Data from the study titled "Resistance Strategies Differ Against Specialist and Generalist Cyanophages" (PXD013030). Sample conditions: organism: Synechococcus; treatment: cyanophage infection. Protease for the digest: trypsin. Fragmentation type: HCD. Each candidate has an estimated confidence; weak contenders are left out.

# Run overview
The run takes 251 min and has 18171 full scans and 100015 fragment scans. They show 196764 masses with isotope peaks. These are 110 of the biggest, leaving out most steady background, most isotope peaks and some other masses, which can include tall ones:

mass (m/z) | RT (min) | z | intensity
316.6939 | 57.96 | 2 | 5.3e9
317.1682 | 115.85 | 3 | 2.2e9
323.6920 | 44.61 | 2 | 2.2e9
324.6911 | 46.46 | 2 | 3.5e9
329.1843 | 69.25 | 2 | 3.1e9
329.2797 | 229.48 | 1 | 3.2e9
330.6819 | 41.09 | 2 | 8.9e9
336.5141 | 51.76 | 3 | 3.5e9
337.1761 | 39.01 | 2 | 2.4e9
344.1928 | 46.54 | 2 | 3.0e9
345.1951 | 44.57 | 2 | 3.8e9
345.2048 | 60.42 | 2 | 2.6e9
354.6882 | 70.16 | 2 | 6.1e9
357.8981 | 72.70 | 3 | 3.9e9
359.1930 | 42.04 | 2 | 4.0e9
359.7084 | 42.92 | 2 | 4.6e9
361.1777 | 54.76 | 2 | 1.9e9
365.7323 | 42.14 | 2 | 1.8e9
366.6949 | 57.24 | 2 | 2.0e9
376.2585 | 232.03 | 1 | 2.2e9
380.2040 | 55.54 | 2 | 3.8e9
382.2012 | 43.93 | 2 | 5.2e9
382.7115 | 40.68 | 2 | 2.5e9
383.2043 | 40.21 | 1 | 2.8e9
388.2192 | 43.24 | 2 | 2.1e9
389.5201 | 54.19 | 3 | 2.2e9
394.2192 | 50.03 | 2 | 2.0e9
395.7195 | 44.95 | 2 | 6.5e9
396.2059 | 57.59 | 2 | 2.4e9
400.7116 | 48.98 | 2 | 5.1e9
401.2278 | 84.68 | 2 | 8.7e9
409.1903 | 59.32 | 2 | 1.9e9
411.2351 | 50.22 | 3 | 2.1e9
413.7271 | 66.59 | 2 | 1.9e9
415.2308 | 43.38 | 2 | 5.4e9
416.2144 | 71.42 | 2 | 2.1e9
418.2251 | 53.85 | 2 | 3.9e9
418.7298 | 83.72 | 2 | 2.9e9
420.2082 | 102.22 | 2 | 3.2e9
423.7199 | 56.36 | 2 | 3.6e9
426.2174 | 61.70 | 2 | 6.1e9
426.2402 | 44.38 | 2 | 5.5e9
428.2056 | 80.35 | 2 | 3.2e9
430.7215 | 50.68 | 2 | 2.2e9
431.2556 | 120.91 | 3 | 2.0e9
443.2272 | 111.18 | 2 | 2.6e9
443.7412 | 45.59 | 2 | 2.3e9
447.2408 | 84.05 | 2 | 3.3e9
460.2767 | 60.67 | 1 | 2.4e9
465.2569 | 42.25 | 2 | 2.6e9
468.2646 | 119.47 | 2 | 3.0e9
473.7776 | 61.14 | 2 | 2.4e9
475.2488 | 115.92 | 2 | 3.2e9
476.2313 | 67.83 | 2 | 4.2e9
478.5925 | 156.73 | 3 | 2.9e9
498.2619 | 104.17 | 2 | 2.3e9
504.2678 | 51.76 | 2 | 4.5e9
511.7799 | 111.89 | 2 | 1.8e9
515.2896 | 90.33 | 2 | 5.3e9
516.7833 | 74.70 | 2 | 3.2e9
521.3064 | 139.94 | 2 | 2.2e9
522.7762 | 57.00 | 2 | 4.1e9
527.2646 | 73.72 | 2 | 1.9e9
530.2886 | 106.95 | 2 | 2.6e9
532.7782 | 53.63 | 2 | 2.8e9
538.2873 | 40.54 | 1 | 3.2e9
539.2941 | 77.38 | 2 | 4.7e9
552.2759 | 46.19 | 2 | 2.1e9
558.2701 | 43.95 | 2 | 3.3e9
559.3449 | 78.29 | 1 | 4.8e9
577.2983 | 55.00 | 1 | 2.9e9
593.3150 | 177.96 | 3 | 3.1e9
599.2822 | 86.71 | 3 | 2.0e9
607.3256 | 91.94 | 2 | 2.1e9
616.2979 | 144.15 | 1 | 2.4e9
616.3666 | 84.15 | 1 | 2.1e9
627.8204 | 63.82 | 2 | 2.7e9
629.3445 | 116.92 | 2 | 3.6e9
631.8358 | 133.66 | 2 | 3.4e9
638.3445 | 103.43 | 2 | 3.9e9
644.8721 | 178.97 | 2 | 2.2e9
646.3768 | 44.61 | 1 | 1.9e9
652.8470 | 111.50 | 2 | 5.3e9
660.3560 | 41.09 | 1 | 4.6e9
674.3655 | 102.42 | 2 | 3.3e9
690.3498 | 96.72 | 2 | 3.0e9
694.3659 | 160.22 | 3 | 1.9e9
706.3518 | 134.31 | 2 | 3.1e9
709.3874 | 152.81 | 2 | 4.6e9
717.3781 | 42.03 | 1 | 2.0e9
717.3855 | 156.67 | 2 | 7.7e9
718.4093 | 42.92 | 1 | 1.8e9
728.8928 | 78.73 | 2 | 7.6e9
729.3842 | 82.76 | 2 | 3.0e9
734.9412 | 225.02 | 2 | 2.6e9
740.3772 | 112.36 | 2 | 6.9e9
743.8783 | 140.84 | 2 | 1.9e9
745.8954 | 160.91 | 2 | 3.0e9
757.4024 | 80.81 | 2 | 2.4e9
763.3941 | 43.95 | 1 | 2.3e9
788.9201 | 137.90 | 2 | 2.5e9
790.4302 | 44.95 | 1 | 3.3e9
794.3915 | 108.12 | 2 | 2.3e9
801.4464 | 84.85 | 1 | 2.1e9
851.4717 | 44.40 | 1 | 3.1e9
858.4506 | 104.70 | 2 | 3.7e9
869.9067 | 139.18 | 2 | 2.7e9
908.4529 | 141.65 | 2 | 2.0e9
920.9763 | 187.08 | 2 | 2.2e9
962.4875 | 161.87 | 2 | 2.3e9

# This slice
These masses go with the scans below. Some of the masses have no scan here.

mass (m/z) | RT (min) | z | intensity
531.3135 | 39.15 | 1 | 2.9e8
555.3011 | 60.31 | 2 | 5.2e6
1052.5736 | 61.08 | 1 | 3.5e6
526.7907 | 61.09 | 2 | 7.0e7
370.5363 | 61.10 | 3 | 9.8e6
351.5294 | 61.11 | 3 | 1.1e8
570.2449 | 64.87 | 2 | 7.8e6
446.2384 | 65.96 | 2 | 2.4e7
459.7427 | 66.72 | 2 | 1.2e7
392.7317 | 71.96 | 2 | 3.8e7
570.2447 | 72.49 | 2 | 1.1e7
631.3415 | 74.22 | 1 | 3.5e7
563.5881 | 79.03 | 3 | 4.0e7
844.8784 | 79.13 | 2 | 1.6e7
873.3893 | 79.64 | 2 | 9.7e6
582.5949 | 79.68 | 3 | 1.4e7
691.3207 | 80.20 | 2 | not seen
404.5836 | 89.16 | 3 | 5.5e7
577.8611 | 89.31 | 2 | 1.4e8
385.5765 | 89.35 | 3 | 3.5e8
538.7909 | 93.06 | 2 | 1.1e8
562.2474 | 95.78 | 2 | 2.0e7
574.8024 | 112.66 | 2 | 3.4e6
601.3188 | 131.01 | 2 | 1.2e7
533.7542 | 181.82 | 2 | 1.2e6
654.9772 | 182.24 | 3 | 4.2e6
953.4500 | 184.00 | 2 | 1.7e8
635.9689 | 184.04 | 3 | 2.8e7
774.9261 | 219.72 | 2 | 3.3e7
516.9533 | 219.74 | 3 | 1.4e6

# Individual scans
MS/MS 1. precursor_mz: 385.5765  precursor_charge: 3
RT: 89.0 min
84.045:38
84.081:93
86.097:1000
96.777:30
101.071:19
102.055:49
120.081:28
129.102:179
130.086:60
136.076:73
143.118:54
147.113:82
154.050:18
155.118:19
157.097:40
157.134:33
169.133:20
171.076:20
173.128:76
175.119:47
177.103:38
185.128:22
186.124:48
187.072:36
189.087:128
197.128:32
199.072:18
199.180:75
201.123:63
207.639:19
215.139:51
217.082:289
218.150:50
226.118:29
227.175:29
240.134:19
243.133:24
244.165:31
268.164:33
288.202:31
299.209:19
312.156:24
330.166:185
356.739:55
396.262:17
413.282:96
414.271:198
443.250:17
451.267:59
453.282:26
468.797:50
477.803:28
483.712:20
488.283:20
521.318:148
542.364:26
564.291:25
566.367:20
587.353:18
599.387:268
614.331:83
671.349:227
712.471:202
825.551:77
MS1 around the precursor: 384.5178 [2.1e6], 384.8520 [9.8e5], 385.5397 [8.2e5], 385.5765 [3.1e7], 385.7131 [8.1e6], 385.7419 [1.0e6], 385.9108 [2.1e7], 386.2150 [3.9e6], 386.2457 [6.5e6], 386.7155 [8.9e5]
Annotation: 84.045 [Imm-E-H2O], 84.081 [Imm-K-NH3], 86.097 [Imm-L/I], 102.055 [Imm-E], 129.102 [y1-H2O], 130.086 [y1-NH3], 147.113 [y1], 169.133 [int(PV-CO)], 173.128 [a2], 186.124 [int(GK)], 189.087 [int(SE-CO)], 197.128 [int(PV)], 199.072 [int(SE-H2O)], 199.180 [int(LL-CO)], 201.123 [b2], 207.639 [y4²⁺], 215.139 [int(EL-CO)], 217.082 [int(SE)], 218.150 [y2], 227.175 [int(LL)], 243.133 [int(EL)], 268.164 [int(PVA)], 299.209 [y3-H2O], 312.156 [b3-H2O], 330.166 [b3], 356.739 [y7²⁺], 396.262 [y4-H2O], 413.282 [y8²⁺], 414.271 [y4], 443.250 [b4], 468.797 [y9-H2O²⁺], 477.803 [y9²⁺], 521.318 [y10²⁺], 542.364 [y5], 599.387 [y6], 712.471 [y7], 825.551 [y8]
Top candidate: LSELLGKPVAK
Certainty: confident, 99%

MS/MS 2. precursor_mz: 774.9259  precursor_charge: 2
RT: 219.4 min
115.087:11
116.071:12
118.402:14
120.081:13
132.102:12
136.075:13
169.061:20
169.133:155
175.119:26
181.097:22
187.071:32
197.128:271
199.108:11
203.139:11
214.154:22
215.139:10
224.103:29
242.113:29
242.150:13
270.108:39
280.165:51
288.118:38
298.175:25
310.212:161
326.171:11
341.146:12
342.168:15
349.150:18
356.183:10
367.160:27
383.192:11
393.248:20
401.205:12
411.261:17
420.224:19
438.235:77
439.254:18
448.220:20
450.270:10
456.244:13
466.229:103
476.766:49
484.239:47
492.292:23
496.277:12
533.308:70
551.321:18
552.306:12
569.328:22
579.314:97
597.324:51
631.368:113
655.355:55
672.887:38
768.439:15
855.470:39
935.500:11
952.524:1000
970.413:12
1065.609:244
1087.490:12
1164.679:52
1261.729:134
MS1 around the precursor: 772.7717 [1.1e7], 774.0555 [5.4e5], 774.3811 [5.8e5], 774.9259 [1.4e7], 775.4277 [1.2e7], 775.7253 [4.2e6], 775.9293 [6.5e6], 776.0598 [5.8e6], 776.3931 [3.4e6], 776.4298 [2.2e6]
Annotation: 120.081 [Imm-F], 136.075 [Imm-Y], 169.061 [b2-H2O], 169.133 [int(PV-CO)], 175.119 [y1], 181.097 [int(TP-H2O)], 187.071 [b2], 197.128 [int(PV)], 199.108 [int(TP)], 270.108 [b3-H2O], 280.165 [int(TPV-H2O)], 288.118 [b3], 298.175 [int(TPV)], 310.212 [int(PVL)], 367.160 [b4-H2O], 411.261 [int(TPVL)], 456.244 [a5], 466.229 [b5-H2O], 476.766 [y8²⁺], 484.239 [b5], 492.292 [y4], 533.308 [y9²⁺], 569.328 [a6], 579.314 [b6-H2O], 597.324 [b6], 631.368 [y11²⁺], 655.355 [y5], 672.887 [y12-H2O²⁺], 768.439 [y6], 855.470 [y7], 935.500 [y8-NH3], 952.524 [y8], 1065.609 [y9], 1164.679 [y10], 1261.729 [y11]
Top candidate: EGTPVLPSIYGLFR
Certainty: confident, 99%

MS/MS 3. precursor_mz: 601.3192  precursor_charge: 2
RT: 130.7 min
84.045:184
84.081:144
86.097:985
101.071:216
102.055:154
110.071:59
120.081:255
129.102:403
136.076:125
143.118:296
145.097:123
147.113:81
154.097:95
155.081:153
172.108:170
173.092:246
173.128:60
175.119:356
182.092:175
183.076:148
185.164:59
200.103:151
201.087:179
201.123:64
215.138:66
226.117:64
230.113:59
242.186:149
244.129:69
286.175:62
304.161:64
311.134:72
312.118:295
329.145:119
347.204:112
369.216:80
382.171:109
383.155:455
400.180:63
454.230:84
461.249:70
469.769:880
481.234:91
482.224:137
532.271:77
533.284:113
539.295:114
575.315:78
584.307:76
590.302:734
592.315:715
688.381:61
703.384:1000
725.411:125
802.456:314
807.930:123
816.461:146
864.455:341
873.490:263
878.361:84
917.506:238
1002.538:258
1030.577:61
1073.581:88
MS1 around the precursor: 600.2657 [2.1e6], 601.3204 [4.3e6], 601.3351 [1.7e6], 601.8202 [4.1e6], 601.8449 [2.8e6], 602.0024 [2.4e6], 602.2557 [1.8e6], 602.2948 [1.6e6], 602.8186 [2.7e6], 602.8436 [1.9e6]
Annotation: 84.045 [Imm-E-H2O], 86.097 [Imm-L/I], 101.071 [a1], 102.055 [Imm-E], 145.097 [int(TA-CO)], 155.081 [int(TA-H2O)], 172.108 [a2], 173.092 [int(TA)], 175.119 [y1], 182.092 [b2-H2O], 183.076 [b2-NH3], 200.103 [b2], 201.087 [int(AE)], 311.134 [b3-H2O], 312.118 [b3-NH3], 329.145 [b3], 347.204 [y3], 382.171 [b4-H2O], 383.155 [b4-NH3], 400.180 [b4], 481.234 [b5-H2O], 482.224 [b5-NH3], 533.284 [y4], 590.302 [y5], 592.315 [parent-H2O²⁺], 703.384 [y6], 802.456 [y7], 873.490 [y8], 1002.538 [y9], 1073.581 [y10]
Top candidate: QAEAVLGWTAR
Certainty: confident, 99%

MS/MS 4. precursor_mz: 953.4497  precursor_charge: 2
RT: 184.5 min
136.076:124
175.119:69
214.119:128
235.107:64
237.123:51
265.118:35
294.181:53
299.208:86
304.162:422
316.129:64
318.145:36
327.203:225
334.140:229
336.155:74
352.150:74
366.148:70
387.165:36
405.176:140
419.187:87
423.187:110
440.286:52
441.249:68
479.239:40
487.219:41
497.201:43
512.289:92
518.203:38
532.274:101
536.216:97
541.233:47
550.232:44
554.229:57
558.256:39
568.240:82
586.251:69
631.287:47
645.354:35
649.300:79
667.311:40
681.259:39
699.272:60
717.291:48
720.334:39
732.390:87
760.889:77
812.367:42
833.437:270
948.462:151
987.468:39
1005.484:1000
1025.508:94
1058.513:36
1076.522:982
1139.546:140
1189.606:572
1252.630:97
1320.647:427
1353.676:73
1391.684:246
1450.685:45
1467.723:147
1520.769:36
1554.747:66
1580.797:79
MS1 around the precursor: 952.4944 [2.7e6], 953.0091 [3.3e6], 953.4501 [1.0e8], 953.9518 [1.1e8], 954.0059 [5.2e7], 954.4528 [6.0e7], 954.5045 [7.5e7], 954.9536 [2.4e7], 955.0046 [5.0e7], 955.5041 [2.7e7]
Annotation: 136.076 [Imm-Y], 175.119 [y1], 235.107 [int(YA)], 237.123 [int(TY-CO)], 265.118 [int(TY)], 304.162 [y2], 318.145 [int(TYA-H2O)], 334.140 [b3-H2O], 336.155 [int(TYA)], 352.150 [b3], 366.148 [int(YAM)], 419.187 [y3], 423.187 [int(STYA)], 497.201 [b4-H2O], 532.274 [y4], 558.256 [a5], 568.240 [b5-H2O], 586.251 [b5], 645.354 [y5], 717.291 [b6], 732.390 [y6], 812.367 [b7-H2O], 833.437 [y7], 948.462 [y8], 987.468 [y9-H2O], 1005.484 [y9], 1058.513 [y10-H2O], 1076.522 [y10], 1189.606 [y11], 1320.647 [y12], 1391.684 [y13], 1554.747 [y14]
Top candidate: YSTYAMLAGDTSILDER
Certainty: confident, 99%

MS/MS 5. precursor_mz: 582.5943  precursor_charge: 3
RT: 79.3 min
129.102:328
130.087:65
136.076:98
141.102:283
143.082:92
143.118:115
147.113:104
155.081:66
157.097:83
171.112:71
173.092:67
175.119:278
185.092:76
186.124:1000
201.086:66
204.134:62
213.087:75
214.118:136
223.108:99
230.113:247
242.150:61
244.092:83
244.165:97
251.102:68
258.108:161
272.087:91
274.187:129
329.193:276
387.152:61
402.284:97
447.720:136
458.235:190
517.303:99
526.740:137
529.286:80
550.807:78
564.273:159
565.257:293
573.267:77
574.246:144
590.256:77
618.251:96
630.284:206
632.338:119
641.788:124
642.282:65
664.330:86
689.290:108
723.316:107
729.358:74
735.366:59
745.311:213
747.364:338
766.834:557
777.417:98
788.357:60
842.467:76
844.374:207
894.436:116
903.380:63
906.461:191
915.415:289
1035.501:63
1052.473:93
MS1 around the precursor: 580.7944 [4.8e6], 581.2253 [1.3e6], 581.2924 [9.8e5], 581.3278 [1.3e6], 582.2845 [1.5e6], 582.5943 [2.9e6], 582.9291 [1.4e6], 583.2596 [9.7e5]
Annotation: 136.076 [Imm-Y], 143.118 [int(AV-CO)], 155.081 [int(PG)], 171.112 [int(AV)], 175.119 [y1], 186.124 [a2], 214.118 [b2], 223.108 [int(SY-CO)], 251.102 [int(SY)], 329.193 [y3], 387.152 [int(VDGD)], 458.235 [y4], 526.740 [y10²⁺], 565.257 [b5], 573.267 [y5], 630.284 [y6], 641.788 [y12²⁺], 723.316 [y13²⁺], 745.311 [y7], 766.834 [y14²⁺], 844.374 [y8], 915.415 [y9], 1052.473 [y10]
Top candidate: (+57.02)-GVSYTEHAVDGDEPGR
Certainty: leaning, 70%

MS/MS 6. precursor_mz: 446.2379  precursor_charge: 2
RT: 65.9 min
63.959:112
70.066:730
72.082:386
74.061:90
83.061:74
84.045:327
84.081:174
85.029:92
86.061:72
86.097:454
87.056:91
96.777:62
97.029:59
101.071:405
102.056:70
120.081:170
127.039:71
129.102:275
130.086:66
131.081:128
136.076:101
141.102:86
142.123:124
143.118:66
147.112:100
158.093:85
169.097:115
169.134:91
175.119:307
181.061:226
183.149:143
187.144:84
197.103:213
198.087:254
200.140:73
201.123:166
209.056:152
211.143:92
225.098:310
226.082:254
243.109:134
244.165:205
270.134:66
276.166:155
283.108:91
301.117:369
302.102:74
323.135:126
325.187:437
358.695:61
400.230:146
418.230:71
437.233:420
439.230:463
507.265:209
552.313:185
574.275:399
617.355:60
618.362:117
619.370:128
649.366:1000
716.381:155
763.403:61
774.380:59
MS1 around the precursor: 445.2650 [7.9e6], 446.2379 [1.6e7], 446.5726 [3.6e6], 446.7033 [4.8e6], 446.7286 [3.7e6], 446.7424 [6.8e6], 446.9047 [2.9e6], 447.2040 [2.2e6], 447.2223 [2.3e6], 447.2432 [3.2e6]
Annotation: 70.066 [Imm-P], 74.061 [Imm-T], 84.045 [Imm-Q-NH3], 86.097 [Imm-L/I], 87.056 [Imm-N], 101.071 [a1], 136.076 [Imm-Y], 158.093 [y1-NH3], 175.119 [y1], 183.149 [int(PL-CO)], 211.143 [int(PL)], 225.098 [b2-H2O], 226.082 [b2-NH3], 243.109 [b2], 276.166 [y2], 323.135 [b3-NH3], 325.187 [y5²⁺], 437.233 [parent-H2O²⁺], 439.230 [y3], 552.313 [y4], 649.366 [y5], 763.403 [y6]
Top candidate: QNPLYTR
Certainty: confident, 99%

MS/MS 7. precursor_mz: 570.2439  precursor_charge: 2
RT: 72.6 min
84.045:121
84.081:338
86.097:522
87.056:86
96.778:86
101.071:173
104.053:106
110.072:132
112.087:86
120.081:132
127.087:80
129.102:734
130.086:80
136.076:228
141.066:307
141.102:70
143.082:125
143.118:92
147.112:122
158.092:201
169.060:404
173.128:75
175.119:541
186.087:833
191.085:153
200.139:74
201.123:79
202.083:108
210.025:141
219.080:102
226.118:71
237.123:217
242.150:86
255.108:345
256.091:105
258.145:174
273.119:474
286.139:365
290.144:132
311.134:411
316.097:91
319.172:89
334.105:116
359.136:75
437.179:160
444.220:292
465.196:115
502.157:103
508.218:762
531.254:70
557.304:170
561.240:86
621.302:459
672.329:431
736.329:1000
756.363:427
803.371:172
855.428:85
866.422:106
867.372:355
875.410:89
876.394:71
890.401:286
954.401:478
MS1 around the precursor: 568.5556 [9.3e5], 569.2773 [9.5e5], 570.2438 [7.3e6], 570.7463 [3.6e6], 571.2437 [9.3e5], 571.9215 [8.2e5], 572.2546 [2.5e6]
Annotation: 86.097 [Imm-L/I], 87.056 [Imm-N], 104.053 [Imm-M], 112.087 [Imm-R-NH3], 158.092 [a2], 169.060 [b2-NH3], 175.119 [y1], 186.087 [b2], 191.085 [int(SM-CO)], 202.083 [int(NS)], 219.080 [int(SM)], 255.108 [b3-H2O], 256.091 [b3-NH3], 273.119 [b3], 290.144 [y2], 316.097 [int(SMD-H2O)], 334.105 [int(SMD)], 437.179 [y3], 444.220 [y4-CH4SO], 502.157 [b5-NH3], 508.218 [y4], 557.304 [y5-CH4SO], 561.240 [parent-H2O²⁺], 621.302 [y5], 672.329 [y6-CH4SO], 736.329 [y6], 803.371 [y7-CH4SO], 867.372 [y7], 890.401 [y8-CH4SO], 954.401 [y8]
Top candidate: ANSMDIAM(+15.99)DR
Certainty: confident, 99%

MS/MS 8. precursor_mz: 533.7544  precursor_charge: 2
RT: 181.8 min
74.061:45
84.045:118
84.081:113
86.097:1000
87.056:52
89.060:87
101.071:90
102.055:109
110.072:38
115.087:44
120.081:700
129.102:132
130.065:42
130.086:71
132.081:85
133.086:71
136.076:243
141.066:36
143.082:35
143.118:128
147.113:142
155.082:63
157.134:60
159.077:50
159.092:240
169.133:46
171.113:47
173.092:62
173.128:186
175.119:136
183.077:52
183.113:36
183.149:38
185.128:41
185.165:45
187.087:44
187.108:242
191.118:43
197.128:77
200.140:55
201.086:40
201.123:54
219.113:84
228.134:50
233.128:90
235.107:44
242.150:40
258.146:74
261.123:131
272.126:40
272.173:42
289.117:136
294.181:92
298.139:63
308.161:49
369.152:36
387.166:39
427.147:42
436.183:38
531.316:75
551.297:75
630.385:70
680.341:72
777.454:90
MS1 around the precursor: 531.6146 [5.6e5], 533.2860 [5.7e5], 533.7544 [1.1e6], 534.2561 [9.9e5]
Annotation: 84.045 [Imm-E-H2O], 84.081 [Imm-K-NH3], 102.055 [a1], 120.081 [Imm-F], 129.102 [y1-H2O], 130.086 [y1-NH3], 147.113 [y1], 159.092 [Imm-W], 173.092 [a2], 183.077 [b2-H2O], 201.086 [b2], 294.181 [y2], 369.152 [b3-H2O], 387.166 [b3], 551.297 [y4], 680.341 [y5]
Top candidate: EAWEAWFK
Certainty: confident, 98%

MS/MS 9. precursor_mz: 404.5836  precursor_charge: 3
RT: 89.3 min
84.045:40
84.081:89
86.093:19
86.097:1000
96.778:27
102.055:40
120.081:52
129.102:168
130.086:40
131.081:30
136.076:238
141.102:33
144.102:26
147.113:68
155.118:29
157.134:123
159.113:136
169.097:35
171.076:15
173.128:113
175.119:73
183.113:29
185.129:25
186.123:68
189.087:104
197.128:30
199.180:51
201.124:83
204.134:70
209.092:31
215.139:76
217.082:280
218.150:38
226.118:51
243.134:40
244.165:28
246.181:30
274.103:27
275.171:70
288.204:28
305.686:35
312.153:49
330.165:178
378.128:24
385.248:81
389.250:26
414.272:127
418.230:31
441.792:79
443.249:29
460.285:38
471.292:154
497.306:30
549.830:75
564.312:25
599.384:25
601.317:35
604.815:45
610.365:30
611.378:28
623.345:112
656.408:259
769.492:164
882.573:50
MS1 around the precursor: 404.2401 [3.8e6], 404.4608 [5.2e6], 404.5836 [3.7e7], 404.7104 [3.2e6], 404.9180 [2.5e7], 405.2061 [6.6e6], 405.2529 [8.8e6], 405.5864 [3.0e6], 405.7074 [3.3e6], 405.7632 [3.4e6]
Against scan 1, this peptide measures about 57.02 Da heavier. The peaks in common include scan 1's b2, b3, b4, y1, y2 and y4. Shifted by that mass, divided by the ion's charge: that scan's y5 to 599.384, y6 to 656.408, y7 to 769.492, y7²⁺ to 385.248, y8 to 882.573.
Annotation: 84.045 [Imm-E-H2O], 84.081 [Imm-K-NH3], 86.097 [Imm-L/I], 102.055 [Imm-E], 129.102 [y1-H2O], 130.086 [y1-NH3], 147.113 [y1], 159.113 [y3²⁺], 173.128 [a2], 183.113 [b2-H2O], 189.087 [int(SE-CO)], 197.128 [int(PV)], 201.124 [b2], 215.139 [int(EL-CO)], 217.082 [int(SE)], 218.150 [y2], 243.134 [int(EL)], 312.153 [b3-H2O], 330.165 [b3], 385.248 [y7²⁺], 414.272 [y4], 441.792 [y8²⁺], 443.249 [b4], 497.306 [y9-H2O²⁺], 549.830 [y10²⁺], 599.384 [y5], 656.408 [y6], 769.492 [y7], 882.573 [y8]
Top candidate: LSELLGK(+57.02)PVAK
Certainty: leaning, 65%

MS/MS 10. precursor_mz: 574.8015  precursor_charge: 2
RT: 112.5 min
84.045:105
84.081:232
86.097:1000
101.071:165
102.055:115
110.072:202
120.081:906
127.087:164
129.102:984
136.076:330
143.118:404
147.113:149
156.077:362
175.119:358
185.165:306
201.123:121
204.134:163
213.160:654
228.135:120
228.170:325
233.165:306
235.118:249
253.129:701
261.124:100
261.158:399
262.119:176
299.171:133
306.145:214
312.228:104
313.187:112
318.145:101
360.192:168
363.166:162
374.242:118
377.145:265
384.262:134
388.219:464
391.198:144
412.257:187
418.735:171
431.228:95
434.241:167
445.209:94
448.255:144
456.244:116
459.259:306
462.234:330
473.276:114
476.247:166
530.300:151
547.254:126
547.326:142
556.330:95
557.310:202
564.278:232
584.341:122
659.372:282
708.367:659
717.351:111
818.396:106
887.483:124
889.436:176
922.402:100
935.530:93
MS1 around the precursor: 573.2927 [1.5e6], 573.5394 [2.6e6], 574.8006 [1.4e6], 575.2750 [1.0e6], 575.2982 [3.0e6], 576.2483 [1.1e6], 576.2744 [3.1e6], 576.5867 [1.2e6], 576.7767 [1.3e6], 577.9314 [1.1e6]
Annotation: 84.081 [Imm-K-NH3], 86.097 [Imm-L/I], 120.081 [Imm-F], 129.102 [y1-H2O], 147.113 [y1], 204.134 [y2], 262.119 [b2], 377.145 [b3], 388.219 [y4], 459.259 [y5], 659.372 [y7], 887.483 [y9]
Top candidate: FNDLSLAPSGK
Certainty: confident, 99%

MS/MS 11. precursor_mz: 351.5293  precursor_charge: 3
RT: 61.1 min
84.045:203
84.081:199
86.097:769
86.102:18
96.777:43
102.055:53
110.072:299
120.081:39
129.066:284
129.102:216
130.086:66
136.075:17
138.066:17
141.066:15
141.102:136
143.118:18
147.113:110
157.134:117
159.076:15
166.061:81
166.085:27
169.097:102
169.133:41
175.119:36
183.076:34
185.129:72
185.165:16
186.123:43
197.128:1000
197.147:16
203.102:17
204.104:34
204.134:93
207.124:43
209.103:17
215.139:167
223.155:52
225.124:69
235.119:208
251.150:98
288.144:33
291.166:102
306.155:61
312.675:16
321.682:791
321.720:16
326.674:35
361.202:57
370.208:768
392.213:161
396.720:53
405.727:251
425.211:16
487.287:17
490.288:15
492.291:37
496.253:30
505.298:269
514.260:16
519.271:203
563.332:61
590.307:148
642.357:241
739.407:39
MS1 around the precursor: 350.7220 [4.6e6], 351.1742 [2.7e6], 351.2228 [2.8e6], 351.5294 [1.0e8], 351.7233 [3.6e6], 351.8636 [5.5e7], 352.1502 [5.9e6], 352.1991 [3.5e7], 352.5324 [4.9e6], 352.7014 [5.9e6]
Annotation: 84.045 [Imm-E-H2O], 84.081 [Imm-K-NH3], 86.097 [Imm-L/I], 102.055 [a1], 110.072 [Imm-H], 129.102 [y1-H2O], 130.086 [y1-NH3], 141.102 [int(AP-CO)], 147.113 [y1], 157.134 [int(IA-CO)], 169.097 [int(AP)], 185.129 [int(IA)], 186.123 [y2-H2O], 204.134 [y2], 207.124 [int(PH-CO)], 215.139 [a2], 223.155 [int(HL-CO)], 225.124 [b2-H2O], 235.119 [int(PH)], 251.150 [int(HL)], 291.166 [y3], 306.155 [int(APH)], 312.675 [y6-H2O²⁺], 321.682 [y6²⁺], 361.202 [y7-H2O²⁺], 370.208 [y7²⁺], 392.213 [y4], 396.720 [y8-H2O²⁺], 405.727 [y8²⁺], 487.287 [y5-H2O], 505.298 [y5], 642.357 [y6], 739.407 [y7]
Top candidate: EIAPHLTSGK
Certainty: confident, 99%

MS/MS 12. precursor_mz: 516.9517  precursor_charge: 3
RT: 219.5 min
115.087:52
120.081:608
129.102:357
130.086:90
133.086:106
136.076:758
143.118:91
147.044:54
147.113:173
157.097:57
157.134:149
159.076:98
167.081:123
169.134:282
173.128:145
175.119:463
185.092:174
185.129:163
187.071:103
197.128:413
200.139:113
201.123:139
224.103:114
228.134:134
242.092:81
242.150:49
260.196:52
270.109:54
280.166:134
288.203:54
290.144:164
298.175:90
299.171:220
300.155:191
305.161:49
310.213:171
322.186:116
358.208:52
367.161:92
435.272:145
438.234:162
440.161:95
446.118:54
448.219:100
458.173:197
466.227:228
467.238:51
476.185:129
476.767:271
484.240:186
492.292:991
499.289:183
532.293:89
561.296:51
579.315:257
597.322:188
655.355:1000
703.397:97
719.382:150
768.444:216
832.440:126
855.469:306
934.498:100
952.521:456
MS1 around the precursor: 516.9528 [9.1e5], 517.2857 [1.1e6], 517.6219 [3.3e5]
The same neutral mass as scan 2, in a different charge state and at about the same time. Shared peaks include scan 2's b6, y1, y4, y5, y6, y7, y8 and y8²⁺.
Annotation: 120.081 [Imm-F], 136.076 [Imm-Y], 157.097 [int(PS-CO)], 159.076 [a2], 167.081 [int(PS-H2O)], 169.134 [int(PV-CO)], 173.128 [int(SI-CO)], 175.119 [y1], 185.092 [int(PS)], 187.071 [b2], 197.128 [int(PV)], 201.123 [int(SI)], 270.109 [b3-H2O], 280.166 [int(TPV-H2O)], 298.175 [int(TPV)], 305.161 [y2-NH3], 310.213 [int(PVL)], 322.186 [y2], 367.161 [b4-H2O], 435.272 [y3], 466.227 [b5-H2O], 476.767 [y8²⁺], 484.240 [b5], 492.292 [y4], 579.315 [b6-H2O], 597.322 [b6], 655.355 [y5], 768.444 [y6], 855.469 [y7], 952.521 [y8]
Top candidate: EGTPVLPSIYGLFR
Certainty: confident, 99%

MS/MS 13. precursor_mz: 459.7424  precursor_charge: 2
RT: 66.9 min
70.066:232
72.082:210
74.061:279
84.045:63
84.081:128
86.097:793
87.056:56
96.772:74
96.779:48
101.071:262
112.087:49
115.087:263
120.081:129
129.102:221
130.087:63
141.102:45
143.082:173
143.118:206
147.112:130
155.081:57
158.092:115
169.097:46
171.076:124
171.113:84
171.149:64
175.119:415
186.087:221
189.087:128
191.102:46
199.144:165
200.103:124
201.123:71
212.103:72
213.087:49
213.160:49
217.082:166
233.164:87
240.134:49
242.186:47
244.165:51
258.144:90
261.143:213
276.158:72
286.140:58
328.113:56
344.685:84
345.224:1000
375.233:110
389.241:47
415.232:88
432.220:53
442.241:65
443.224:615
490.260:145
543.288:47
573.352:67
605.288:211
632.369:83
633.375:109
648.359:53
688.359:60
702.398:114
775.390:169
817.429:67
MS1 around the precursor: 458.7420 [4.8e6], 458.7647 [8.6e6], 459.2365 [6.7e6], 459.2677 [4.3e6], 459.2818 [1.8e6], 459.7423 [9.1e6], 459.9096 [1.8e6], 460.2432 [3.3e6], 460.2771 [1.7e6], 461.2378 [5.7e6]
Annotation: 74.061 [a1], 84.045 [Imm-E-H2O], 84.081 [Imm-K-NH3], 86.097 [Imm-L/I], 129.102 [y1-H2O], 130.087 [y1-NH3], 147.112 [y1], 189.087 [a2], 217.082 [b2], 258.144 [y2-H2O], 276.158 [y2], 328.113 [b3-H2O], 389.241 [y3], 573.352 [y5], 702.398 [y6], 817.429 [y7]
Top candidate: TDEALIEK
Certainty: fairly confident, 90%

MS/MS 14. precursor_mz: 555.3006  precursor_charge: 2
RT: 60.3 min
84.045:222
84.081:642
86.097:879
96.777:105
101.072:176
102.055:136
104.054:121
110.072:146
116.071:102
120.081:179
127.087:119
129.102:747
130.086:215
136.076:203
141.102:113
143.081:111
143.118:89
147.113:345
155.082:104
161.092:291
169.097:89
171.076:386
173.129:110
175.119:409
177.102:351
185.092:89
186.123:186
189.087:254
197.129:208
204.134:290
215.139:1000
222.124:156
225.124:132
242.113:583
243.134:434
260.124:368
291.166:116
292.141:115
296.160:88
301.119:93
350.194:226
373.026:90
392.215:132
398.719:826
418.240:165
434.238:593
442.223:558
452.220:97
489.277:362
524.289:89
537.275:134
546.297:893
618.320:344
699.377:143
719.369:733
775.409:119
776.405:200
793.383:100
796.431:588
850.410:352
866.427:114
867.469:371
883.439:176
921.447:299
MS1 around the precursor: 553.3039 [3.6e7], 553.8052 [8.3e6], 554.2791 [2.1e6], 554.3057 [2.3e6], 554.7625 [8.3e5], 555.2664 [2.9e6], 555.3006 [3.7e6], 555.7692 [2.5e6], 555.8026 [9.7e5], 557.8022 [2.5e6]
Against scan 11, this peptide measures about 57.02 Da heavier. The peaks in common include that scan's y1, y2, y3 and y4. Moved by the same mass, divided by the ion's charge: that scan's y6 to 699.377, y6²⁺ to 350.194, y7 to 796.431, y7²⁺ to 398.719, y8²⁺ to 434.238.
Annotation: 84.045 [Imm-E-H2O], 84.081 [Imm-K-NH3], 86.097 [Imm-L/I], 102.055 [a1], 110.072 [Imm-H], 129.102 [y1-H2O], 130.086 [y1-NH3], 141.102 [int(AP-CO)], 147.113 [y1], 161.092 [int(TS-CO)], 169.097 [int(AP)], 171.076 [int(TS-H2O)], 186.123 [y2-H2O], 189.087 [int(TS)], 204.134 [y2], 215.139 [a2], 225.124 [b2-H2O], 243.134 [b2], 291.166 [y3], 292.141 [int(PH(+57.02))], 296.160 [b3-H2O], 350.194 [y6²⁺], 392.215 [y4], 398.719 [y7²⁺], 434.238 [y8²⁺], 546.297 [parent-H2O²⁺], 699.377 [y6], 796.431 [y7], 867.469 [y8]
Top candidate: EIAPH(+57.02)LTSGK
Certainty: leaning, 75%

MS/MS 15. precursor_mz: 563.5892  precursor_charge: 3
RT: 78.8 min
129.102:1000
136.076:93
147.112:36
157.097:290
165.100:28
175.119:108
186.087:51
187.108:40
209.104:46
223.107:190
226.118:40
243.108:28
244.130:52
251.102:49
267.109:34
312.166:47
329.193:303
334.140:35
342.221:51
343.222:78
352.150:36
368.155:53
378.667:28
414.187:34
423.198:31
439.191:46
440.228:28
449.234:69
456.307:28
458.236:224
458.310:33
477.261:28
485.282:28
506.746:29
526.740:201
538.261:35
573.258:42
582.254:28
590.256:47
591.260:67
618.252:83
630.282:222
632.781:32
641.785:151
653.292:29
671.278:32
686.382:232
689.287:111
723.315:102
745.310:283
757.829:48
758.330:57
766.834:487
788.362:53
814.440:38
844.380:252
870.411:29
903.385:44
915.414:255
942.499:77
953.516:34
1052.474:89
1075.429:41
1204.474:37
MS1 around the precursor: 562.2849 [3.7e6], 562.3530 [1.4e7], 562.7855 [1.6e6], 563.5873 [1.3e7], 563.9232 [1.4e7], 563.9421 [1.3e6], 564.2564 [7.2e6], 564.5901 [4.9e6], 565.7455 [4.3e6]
Annotation: 129.102 [a2], 136.076 [Imm-Y], 157.097 [b2], 165.100 [y3²⁺], 175.119 [y1], 187.108 [int(VS)], 209.104 [int(HA)], 223.107 [int(SY-CO)], 226.118 [b3-H2O], 244.130 [b3], 251.102 [int(SY)], 267.109 [int(EH)], 312.166 [y3-NH3], 329.193 [y3], 334.140 [int(SYT-H2O)], 352.150 [int(SYT)], 368.155 [int(TEH)], 378.667 [b7-H2O²⁺], 414.187 [b8-H2O²⁺], 423.198 [int(HAVD)], 439.191 [int(TEHA)], 440.228 [y4-H2O], 458.236 [y4], 526.740 [y10²⁺], 573.258 [y5], 582.254 [y11-H2O²⁺], 591.260 [y11²⁺], 630.282 [y6], 632.781 [y12-H2O²⁺], 641.785 [y12²⁺], 723.315 [y13²⁺], 745.310 [y7], 757.829 [b15²⁺], 758.330 [b15²⁺ 13C], 766.834 [y14²⁺], 844.380 [y8], 915.414 [y9], 1052.474 [y10]
Top candidate: GVSYTEHAVDGDEPGR
Certainty: confident, 99%

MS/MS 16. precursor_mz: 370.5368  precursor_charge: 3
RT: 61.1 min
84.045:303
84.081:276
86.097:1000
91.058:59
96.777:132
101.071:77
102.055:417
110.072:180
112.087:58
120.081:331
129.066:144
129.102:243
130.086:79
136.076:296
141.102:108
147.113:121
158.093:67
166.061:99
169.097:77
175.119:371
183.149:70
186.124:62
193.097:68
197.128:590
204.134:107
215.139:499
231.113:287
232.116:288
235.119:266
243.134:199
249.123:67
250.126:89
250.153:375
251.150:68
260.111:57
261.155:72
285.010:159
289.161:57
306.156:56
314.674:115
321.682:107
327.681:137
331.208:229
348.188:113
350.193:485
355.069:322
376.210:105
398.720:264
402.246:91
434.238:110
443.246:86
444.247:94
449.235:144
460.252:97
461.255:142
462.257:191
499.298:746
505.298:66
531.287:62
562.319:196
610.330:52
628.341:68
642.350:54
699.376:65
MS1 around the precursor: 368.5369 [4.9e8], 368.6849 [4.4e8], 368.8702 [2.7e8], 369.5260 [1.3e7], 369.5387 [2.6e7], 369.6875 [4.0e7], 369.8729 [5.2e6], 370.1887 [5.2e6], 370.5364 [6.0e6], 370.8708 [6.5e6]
Annotation: none made
Top candidate: not identified

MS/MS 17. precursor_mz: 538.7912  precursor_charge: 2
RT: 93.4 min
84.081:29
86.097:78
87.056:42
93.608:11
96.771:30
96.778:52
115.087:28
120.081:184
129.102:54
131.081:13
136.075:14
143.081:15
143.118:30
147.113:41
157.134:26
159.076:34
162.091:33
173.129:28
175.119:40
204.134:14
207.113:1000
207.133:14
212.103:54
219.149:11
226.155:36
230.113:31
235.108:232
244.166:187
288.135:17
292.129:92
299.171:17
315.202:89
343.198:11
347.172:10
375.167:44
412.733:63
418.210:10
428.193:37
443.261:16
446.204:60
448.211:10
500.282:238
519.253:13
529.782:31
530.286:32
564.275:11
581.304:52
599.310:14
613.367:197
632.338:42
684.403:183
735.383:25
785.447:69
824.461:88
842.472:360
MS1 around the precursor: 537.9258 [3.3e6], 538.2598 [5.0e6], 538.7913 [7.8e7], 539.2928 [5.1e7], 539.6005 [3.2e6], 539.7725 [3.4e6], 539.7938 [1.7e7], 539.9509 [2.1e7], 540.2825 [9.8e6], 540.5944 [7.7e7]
Annotation: 86.097 [Imm-L/I], 120.081 [Imm-F], 131.081 [int(GT-CO)], 159.076 [int(GT)], 175.119 [y1], 207.113 [a2], 235.108 [b2], 292.129 [b3], 375.167 [b4-H2O], 412.733 [y7-H2O²⁺], 529.782 [parent-H2O²⁺], 530.286 [parent-H2O²⁺ 13C], 684.403 [y5], 785.447 [y6], 824.461 [y7-H2O], 842.472 [y7]
Top candidate: FSGTE(+57.02)PLLR
Certainty: tentative, 45%

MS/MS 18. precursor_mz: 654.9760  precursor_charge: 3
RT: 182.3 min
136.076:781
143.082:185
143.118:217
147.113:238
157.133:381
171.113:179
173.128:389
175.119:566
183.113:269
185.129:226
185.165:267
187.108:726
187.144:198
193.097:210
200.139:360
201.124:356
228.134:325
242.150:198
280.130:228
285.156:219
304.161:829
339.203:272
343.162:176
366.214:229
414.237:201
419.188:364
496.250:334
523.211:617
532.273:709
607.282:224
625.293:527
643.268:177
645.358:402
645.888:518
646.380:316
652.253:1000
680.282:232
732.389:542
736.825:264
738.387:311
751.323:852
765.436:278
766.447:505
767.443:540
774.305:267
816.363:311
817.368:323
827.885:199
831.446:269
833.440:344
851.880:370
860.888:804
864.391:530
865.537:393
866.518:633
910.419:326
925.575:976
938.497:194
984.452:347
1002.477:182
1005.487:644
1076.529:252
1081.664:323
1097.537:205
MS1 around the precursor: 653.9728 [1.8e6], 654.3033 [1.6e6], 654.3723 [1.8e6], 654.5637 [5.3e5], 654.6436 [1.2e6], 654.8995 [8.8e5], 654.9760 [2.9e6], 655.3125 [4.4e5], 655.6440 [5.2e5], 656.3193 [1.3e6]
Against scan 4, the neutral mass is about 57.02 Da heavier. The peaks in common include scan 4's y2, y3, y4, y5, y6, y7, y9 and y10. Moved by the same mass: scan 4's b5 to 643.268, b6 to 774.305.
Annotation: 136.076 [Imm-Y], 175.119 [y1], 193.097 [a1], 242.150 [int(LAG)], 280.130 [a2], 304.161 [y2], 419.188 [y3], 532.273 [y4], 643.268 [b5], 645.358 [y5], 732.389 [y6], 774.305 [b6], 833.440 [y7], 1005.487 [y9], 1076.529 [y10]
Top candidate: (+57.02)-YSTYAMLAGDTSILDER
Certainty: tentative, 60%

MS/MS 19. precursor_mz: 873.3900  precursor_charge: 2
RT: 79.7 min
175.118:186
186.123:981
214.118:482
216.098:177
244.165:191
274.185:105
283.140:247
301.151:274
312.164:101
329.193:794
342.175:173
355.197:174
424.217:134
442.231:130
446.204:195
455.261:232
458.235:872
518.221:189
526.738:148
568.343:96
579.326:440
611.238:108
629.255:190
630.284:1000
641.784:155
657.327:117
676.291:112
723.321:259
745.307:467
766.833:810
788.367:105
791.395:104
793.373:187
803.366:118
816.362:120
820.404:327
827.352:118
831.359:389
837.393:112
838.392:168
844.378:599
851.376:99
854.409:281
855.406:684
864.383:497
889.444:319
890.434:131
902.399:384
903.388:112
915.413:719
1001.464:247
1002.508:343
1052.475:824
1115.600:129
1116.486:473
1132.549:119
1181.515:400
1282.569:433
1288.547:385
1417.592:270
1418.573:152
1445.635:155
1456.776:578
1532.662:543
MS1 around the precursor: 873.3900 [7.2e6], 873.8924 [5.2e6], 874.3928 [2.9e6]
Relative to scan 15, this peptide measures about 57.02 Da heavier. The peaks in common include scan 15's y7, y8, y9, y10, y10²⁺, y12²⁺, y13²⁺ and y14²⁺. Moved by the same mass: scan 15's b2 to 214.118, b3 to 301.151.
Annotation: 175.118 [y1], 186.123 [a2], 214.118 [b2], 283.140 [b3-H2O], 301.151 [b3], 312.164 [y3-NH3], 329.193 [y3], 446.204 [b4-H2O], 458.235 [y4], 518.221 [y10-NH3²⁺], 526.738 [y10²⁺], 630.284 [y6], 641.784 [y12²⁺], 676.291 [b6-H2O], 723.321 [y13²⁺], 745.307 [y7], 766.833 [y14²⁺], 803.366 [a7], 816.362 [y15²⁺], 827.352 [y8-NH3], 831.359 [b7], 844.378 [y8], 864.383 [parent-H2O²⁺], 902.399 [b8], 915.413 [y9], 1001.464 [b9], 1052.475 [y10], 1116.486 [b10], 1181.515 [y11], 1282.569 [y12], 1288.547 [b12], 1417.592 [b13], 1445.635 [y13], 1532.662 [y14]
Top candidate: (+57.02)-GVSYTEHAVDGDEPGR
Certainty: fairly confident, 85%

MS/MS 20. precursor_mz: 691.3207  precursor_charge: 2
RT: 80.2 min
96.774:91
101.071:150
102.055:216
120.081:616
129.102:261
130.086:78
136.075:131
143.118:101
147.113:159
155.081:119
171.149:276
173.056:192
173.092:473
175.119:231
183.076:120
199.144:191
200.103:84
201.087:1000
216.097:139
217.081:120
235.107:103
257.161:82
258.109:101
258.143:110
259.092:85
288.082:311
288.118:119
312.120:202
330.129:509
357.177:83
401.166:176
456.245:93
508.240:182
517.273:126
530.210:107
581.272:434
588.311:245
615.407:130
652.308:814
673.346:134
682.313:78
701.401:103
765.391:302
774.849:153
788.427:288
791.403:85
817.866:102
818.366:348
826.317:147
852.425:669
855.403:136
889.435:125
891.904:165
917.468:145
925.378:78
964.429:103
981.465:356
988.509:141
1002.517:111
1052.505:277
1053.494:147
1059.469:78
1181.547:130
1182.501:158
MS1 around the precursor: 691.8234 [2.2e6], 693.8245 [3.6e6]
Annotation: 102.055 [Imm-E], 173.092 [a2], 175.119 [y1], 183.076 [b2-H2O], 201.087 [b2], 217.081 [int(ES)], 259.092 [int(EE)], 288.118 [int(AES)], 312.120 [b3-H2O], 330.129 [b3], 401.166 [b4], 517.273 [y5-CH4SO], 530.210 [b5], 581.272 [y5], 588.311 [y6-CH4SO], 652.308 [y6], 682.313 [parent-H2O²⁺], 765.391 [y7], 788.427 [y8-CH4SO], 852.425 [y8], 917.468 [y9-CH4SO], 981.465 [y9], 988.509 [y10-CH4SO], 1052.505 [y10], 1181.547 [y11]
Top candidate: AEEAESLASM(+15.99)TAR
Certainty: fairly confident, 90%

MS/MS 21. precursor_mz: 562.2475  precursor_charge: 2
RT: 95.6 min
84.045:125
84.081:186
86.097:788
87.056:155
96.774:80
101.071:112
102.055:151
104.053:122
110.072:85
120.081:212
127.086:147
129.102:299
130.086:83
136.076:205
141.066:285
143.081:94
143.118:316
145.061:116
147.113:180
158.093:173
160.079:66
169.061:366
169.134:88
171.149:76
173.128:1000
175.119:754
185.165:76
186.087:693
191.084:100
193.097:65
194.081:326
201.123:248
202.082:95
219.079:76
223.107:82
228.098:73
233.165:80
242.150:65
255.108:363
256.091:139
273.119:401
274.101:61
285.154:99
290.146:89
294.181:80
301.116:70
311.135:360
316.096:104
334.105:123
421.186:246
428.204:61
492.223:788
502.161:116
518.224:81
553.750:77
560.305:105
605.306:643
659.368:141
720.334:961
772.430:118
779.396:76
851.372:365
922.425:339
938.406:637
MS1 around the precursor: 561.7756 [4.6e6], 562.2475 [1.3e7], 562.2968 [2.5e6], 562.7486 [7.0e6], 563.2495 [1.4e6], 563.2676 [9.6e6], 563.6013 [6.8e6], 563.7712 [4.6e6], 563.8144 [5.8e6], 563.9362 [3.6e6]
Against scan 7, this peptide measures about 15.99 Da lighter. Shared peaks include that scan's b2, b3, y1 and y2. Moved by the same mass: that scan's y3 to 421.186, y4 to 492.223, y5 to 605.306, y6 to 720.334, y7 to 851.372.
Annotation: 86.097 [Imm-L/I], 87.056 [Imm-N], 104.053 [Imm-M], 158.093 [a2], 169.061 [b2-NH3], 175.119 [y1], 186.087 [b2], 191.084 [int(SM-CO)], 202.082 [int(NS)], 219.079 [int(SM)], 255.108 [b3-H2O], 256.091 [b3-NH3], 273.119 [b3], 290.146 [y2], 316.096 [int(SMD-H2O)], 334.105 [int(SMD)], 421.186 [y3], 492.223 [y4], 502.161 [b5-NH3], 605.306 [y5], 720.334 [y6], 851.372 [y7], 938.406 [y8]
Top candidate: ANSMDIAMDR
Certainty: confident, 99%

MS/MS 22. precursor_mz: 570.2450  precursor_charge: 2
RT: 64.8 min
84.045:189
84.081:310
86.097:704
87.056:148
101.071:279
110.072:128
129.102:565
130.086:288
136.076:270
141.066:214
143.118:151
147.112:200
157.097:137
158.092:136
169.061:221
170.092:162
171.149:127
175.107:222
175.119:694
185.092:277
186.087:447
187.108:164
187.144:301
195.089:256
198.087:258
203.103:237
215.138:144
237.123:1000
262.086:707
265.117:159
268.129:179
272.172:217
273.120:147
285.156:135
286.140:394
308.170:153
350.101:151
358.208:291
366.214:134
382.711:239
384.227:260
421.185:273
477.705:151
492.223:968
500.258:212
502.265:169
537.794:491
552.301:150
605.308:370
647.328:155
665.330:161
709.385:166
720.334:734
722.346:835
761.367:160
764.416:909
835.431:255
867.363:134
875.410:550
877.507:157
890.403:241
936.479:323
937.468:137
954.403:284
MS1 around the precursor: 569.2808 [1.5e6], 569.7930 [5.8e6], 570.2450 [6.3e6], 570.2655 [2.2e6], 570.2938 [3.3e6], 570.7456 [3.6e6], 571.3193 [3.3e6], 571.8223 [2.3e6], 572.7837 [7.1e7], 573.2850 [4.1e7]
The same precursor as scan 7, but 8 min earlier. A modification may sit on another residue here, which would move the fragments between the two sites. The peaks in common include that scan's b2, b3, y1, y7 and y8.
Annotation: 86.097 [Imm-L/I], 87.056 [Imm-N], 158.092 [a2], 169.061 [b2-NH3], 175.119 [y1], 186.087 [b2], 273.120 [b3], 350.101 [int(SM(+15.99)D)], 421.185 [y3], 477.705 [y8²⁺], 492.223 [y4], 605.308 [y5], 720.334 [y6], 867.363 [y7], 890.403 [y8-CH4SO], 954.403 [y8]
Top candidate: ANSM(+15.99)DIAMDR
Certainty: confident, 99%

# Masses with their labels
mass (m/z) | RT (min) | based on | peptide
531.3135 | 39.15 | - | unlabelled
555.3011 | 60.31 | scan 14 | EIAPH(+57.02)LTSGK (uncertain)
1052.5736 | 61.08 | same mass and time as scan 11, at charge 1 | EIAPHLTSGK
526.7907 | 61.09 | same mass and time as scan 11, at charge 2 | EIAPHLTSGK
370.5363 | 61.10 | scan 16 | unlabelled
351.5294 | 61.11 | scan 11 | EIAPHLTSGK
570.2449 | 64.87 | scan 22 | ANSM(+15.99)DIAMDR
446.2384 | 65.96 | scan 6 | QNPLYTR
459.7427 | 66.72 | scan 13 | TDEALIEK
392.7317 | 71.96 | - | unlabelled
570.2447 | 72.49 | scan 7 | ANSMDIAM(+15.99)DR
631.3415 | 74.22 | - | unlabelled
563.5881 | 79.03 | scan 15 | GVSYTEHAVDGDEPGR
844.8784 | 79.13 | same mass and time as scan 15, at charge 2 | GVSYTEHAVDGDEPGR
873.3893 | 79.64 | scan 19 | (+57.02)-GVSYTEHAVDGDEPGR
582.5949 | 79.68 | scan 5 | (+57.02)-GVSYTEHAVDGDEPGR (uncertain)
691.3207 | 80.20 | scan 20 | AEEAESLASM(+15.99)TAR
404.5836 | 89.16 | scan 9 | LSELLGK(+57.02)PVAK (uncertain)
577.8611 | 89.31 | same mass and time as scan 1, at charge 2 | LSELLGKPVAK
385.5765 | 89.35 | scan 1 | LSELLGKPVAK
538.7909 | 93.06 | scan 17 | FSGTE(+57.02)PLLR (only a guess)
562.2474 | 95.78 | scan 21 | ANSMDIAMDR
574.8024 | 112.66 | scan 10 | FNDLSLAPSGK
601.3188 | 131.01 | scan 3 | QAEAVLGWTAR
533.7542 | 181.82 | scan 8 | EAWEAWFK
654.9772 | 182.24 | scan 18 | (+57.02)-YSTYAMLAGDTSILDER (uncertain)
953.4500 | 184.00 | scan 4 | YSTYAMLAGDTSILDER
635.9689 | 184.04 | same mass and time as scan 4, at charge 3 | YSTYAMLAGDTSILDER
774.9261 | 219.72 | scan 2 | EGTPVLPSIYGLFR
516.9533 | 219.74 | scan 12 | EGTPVLPSIYGLFR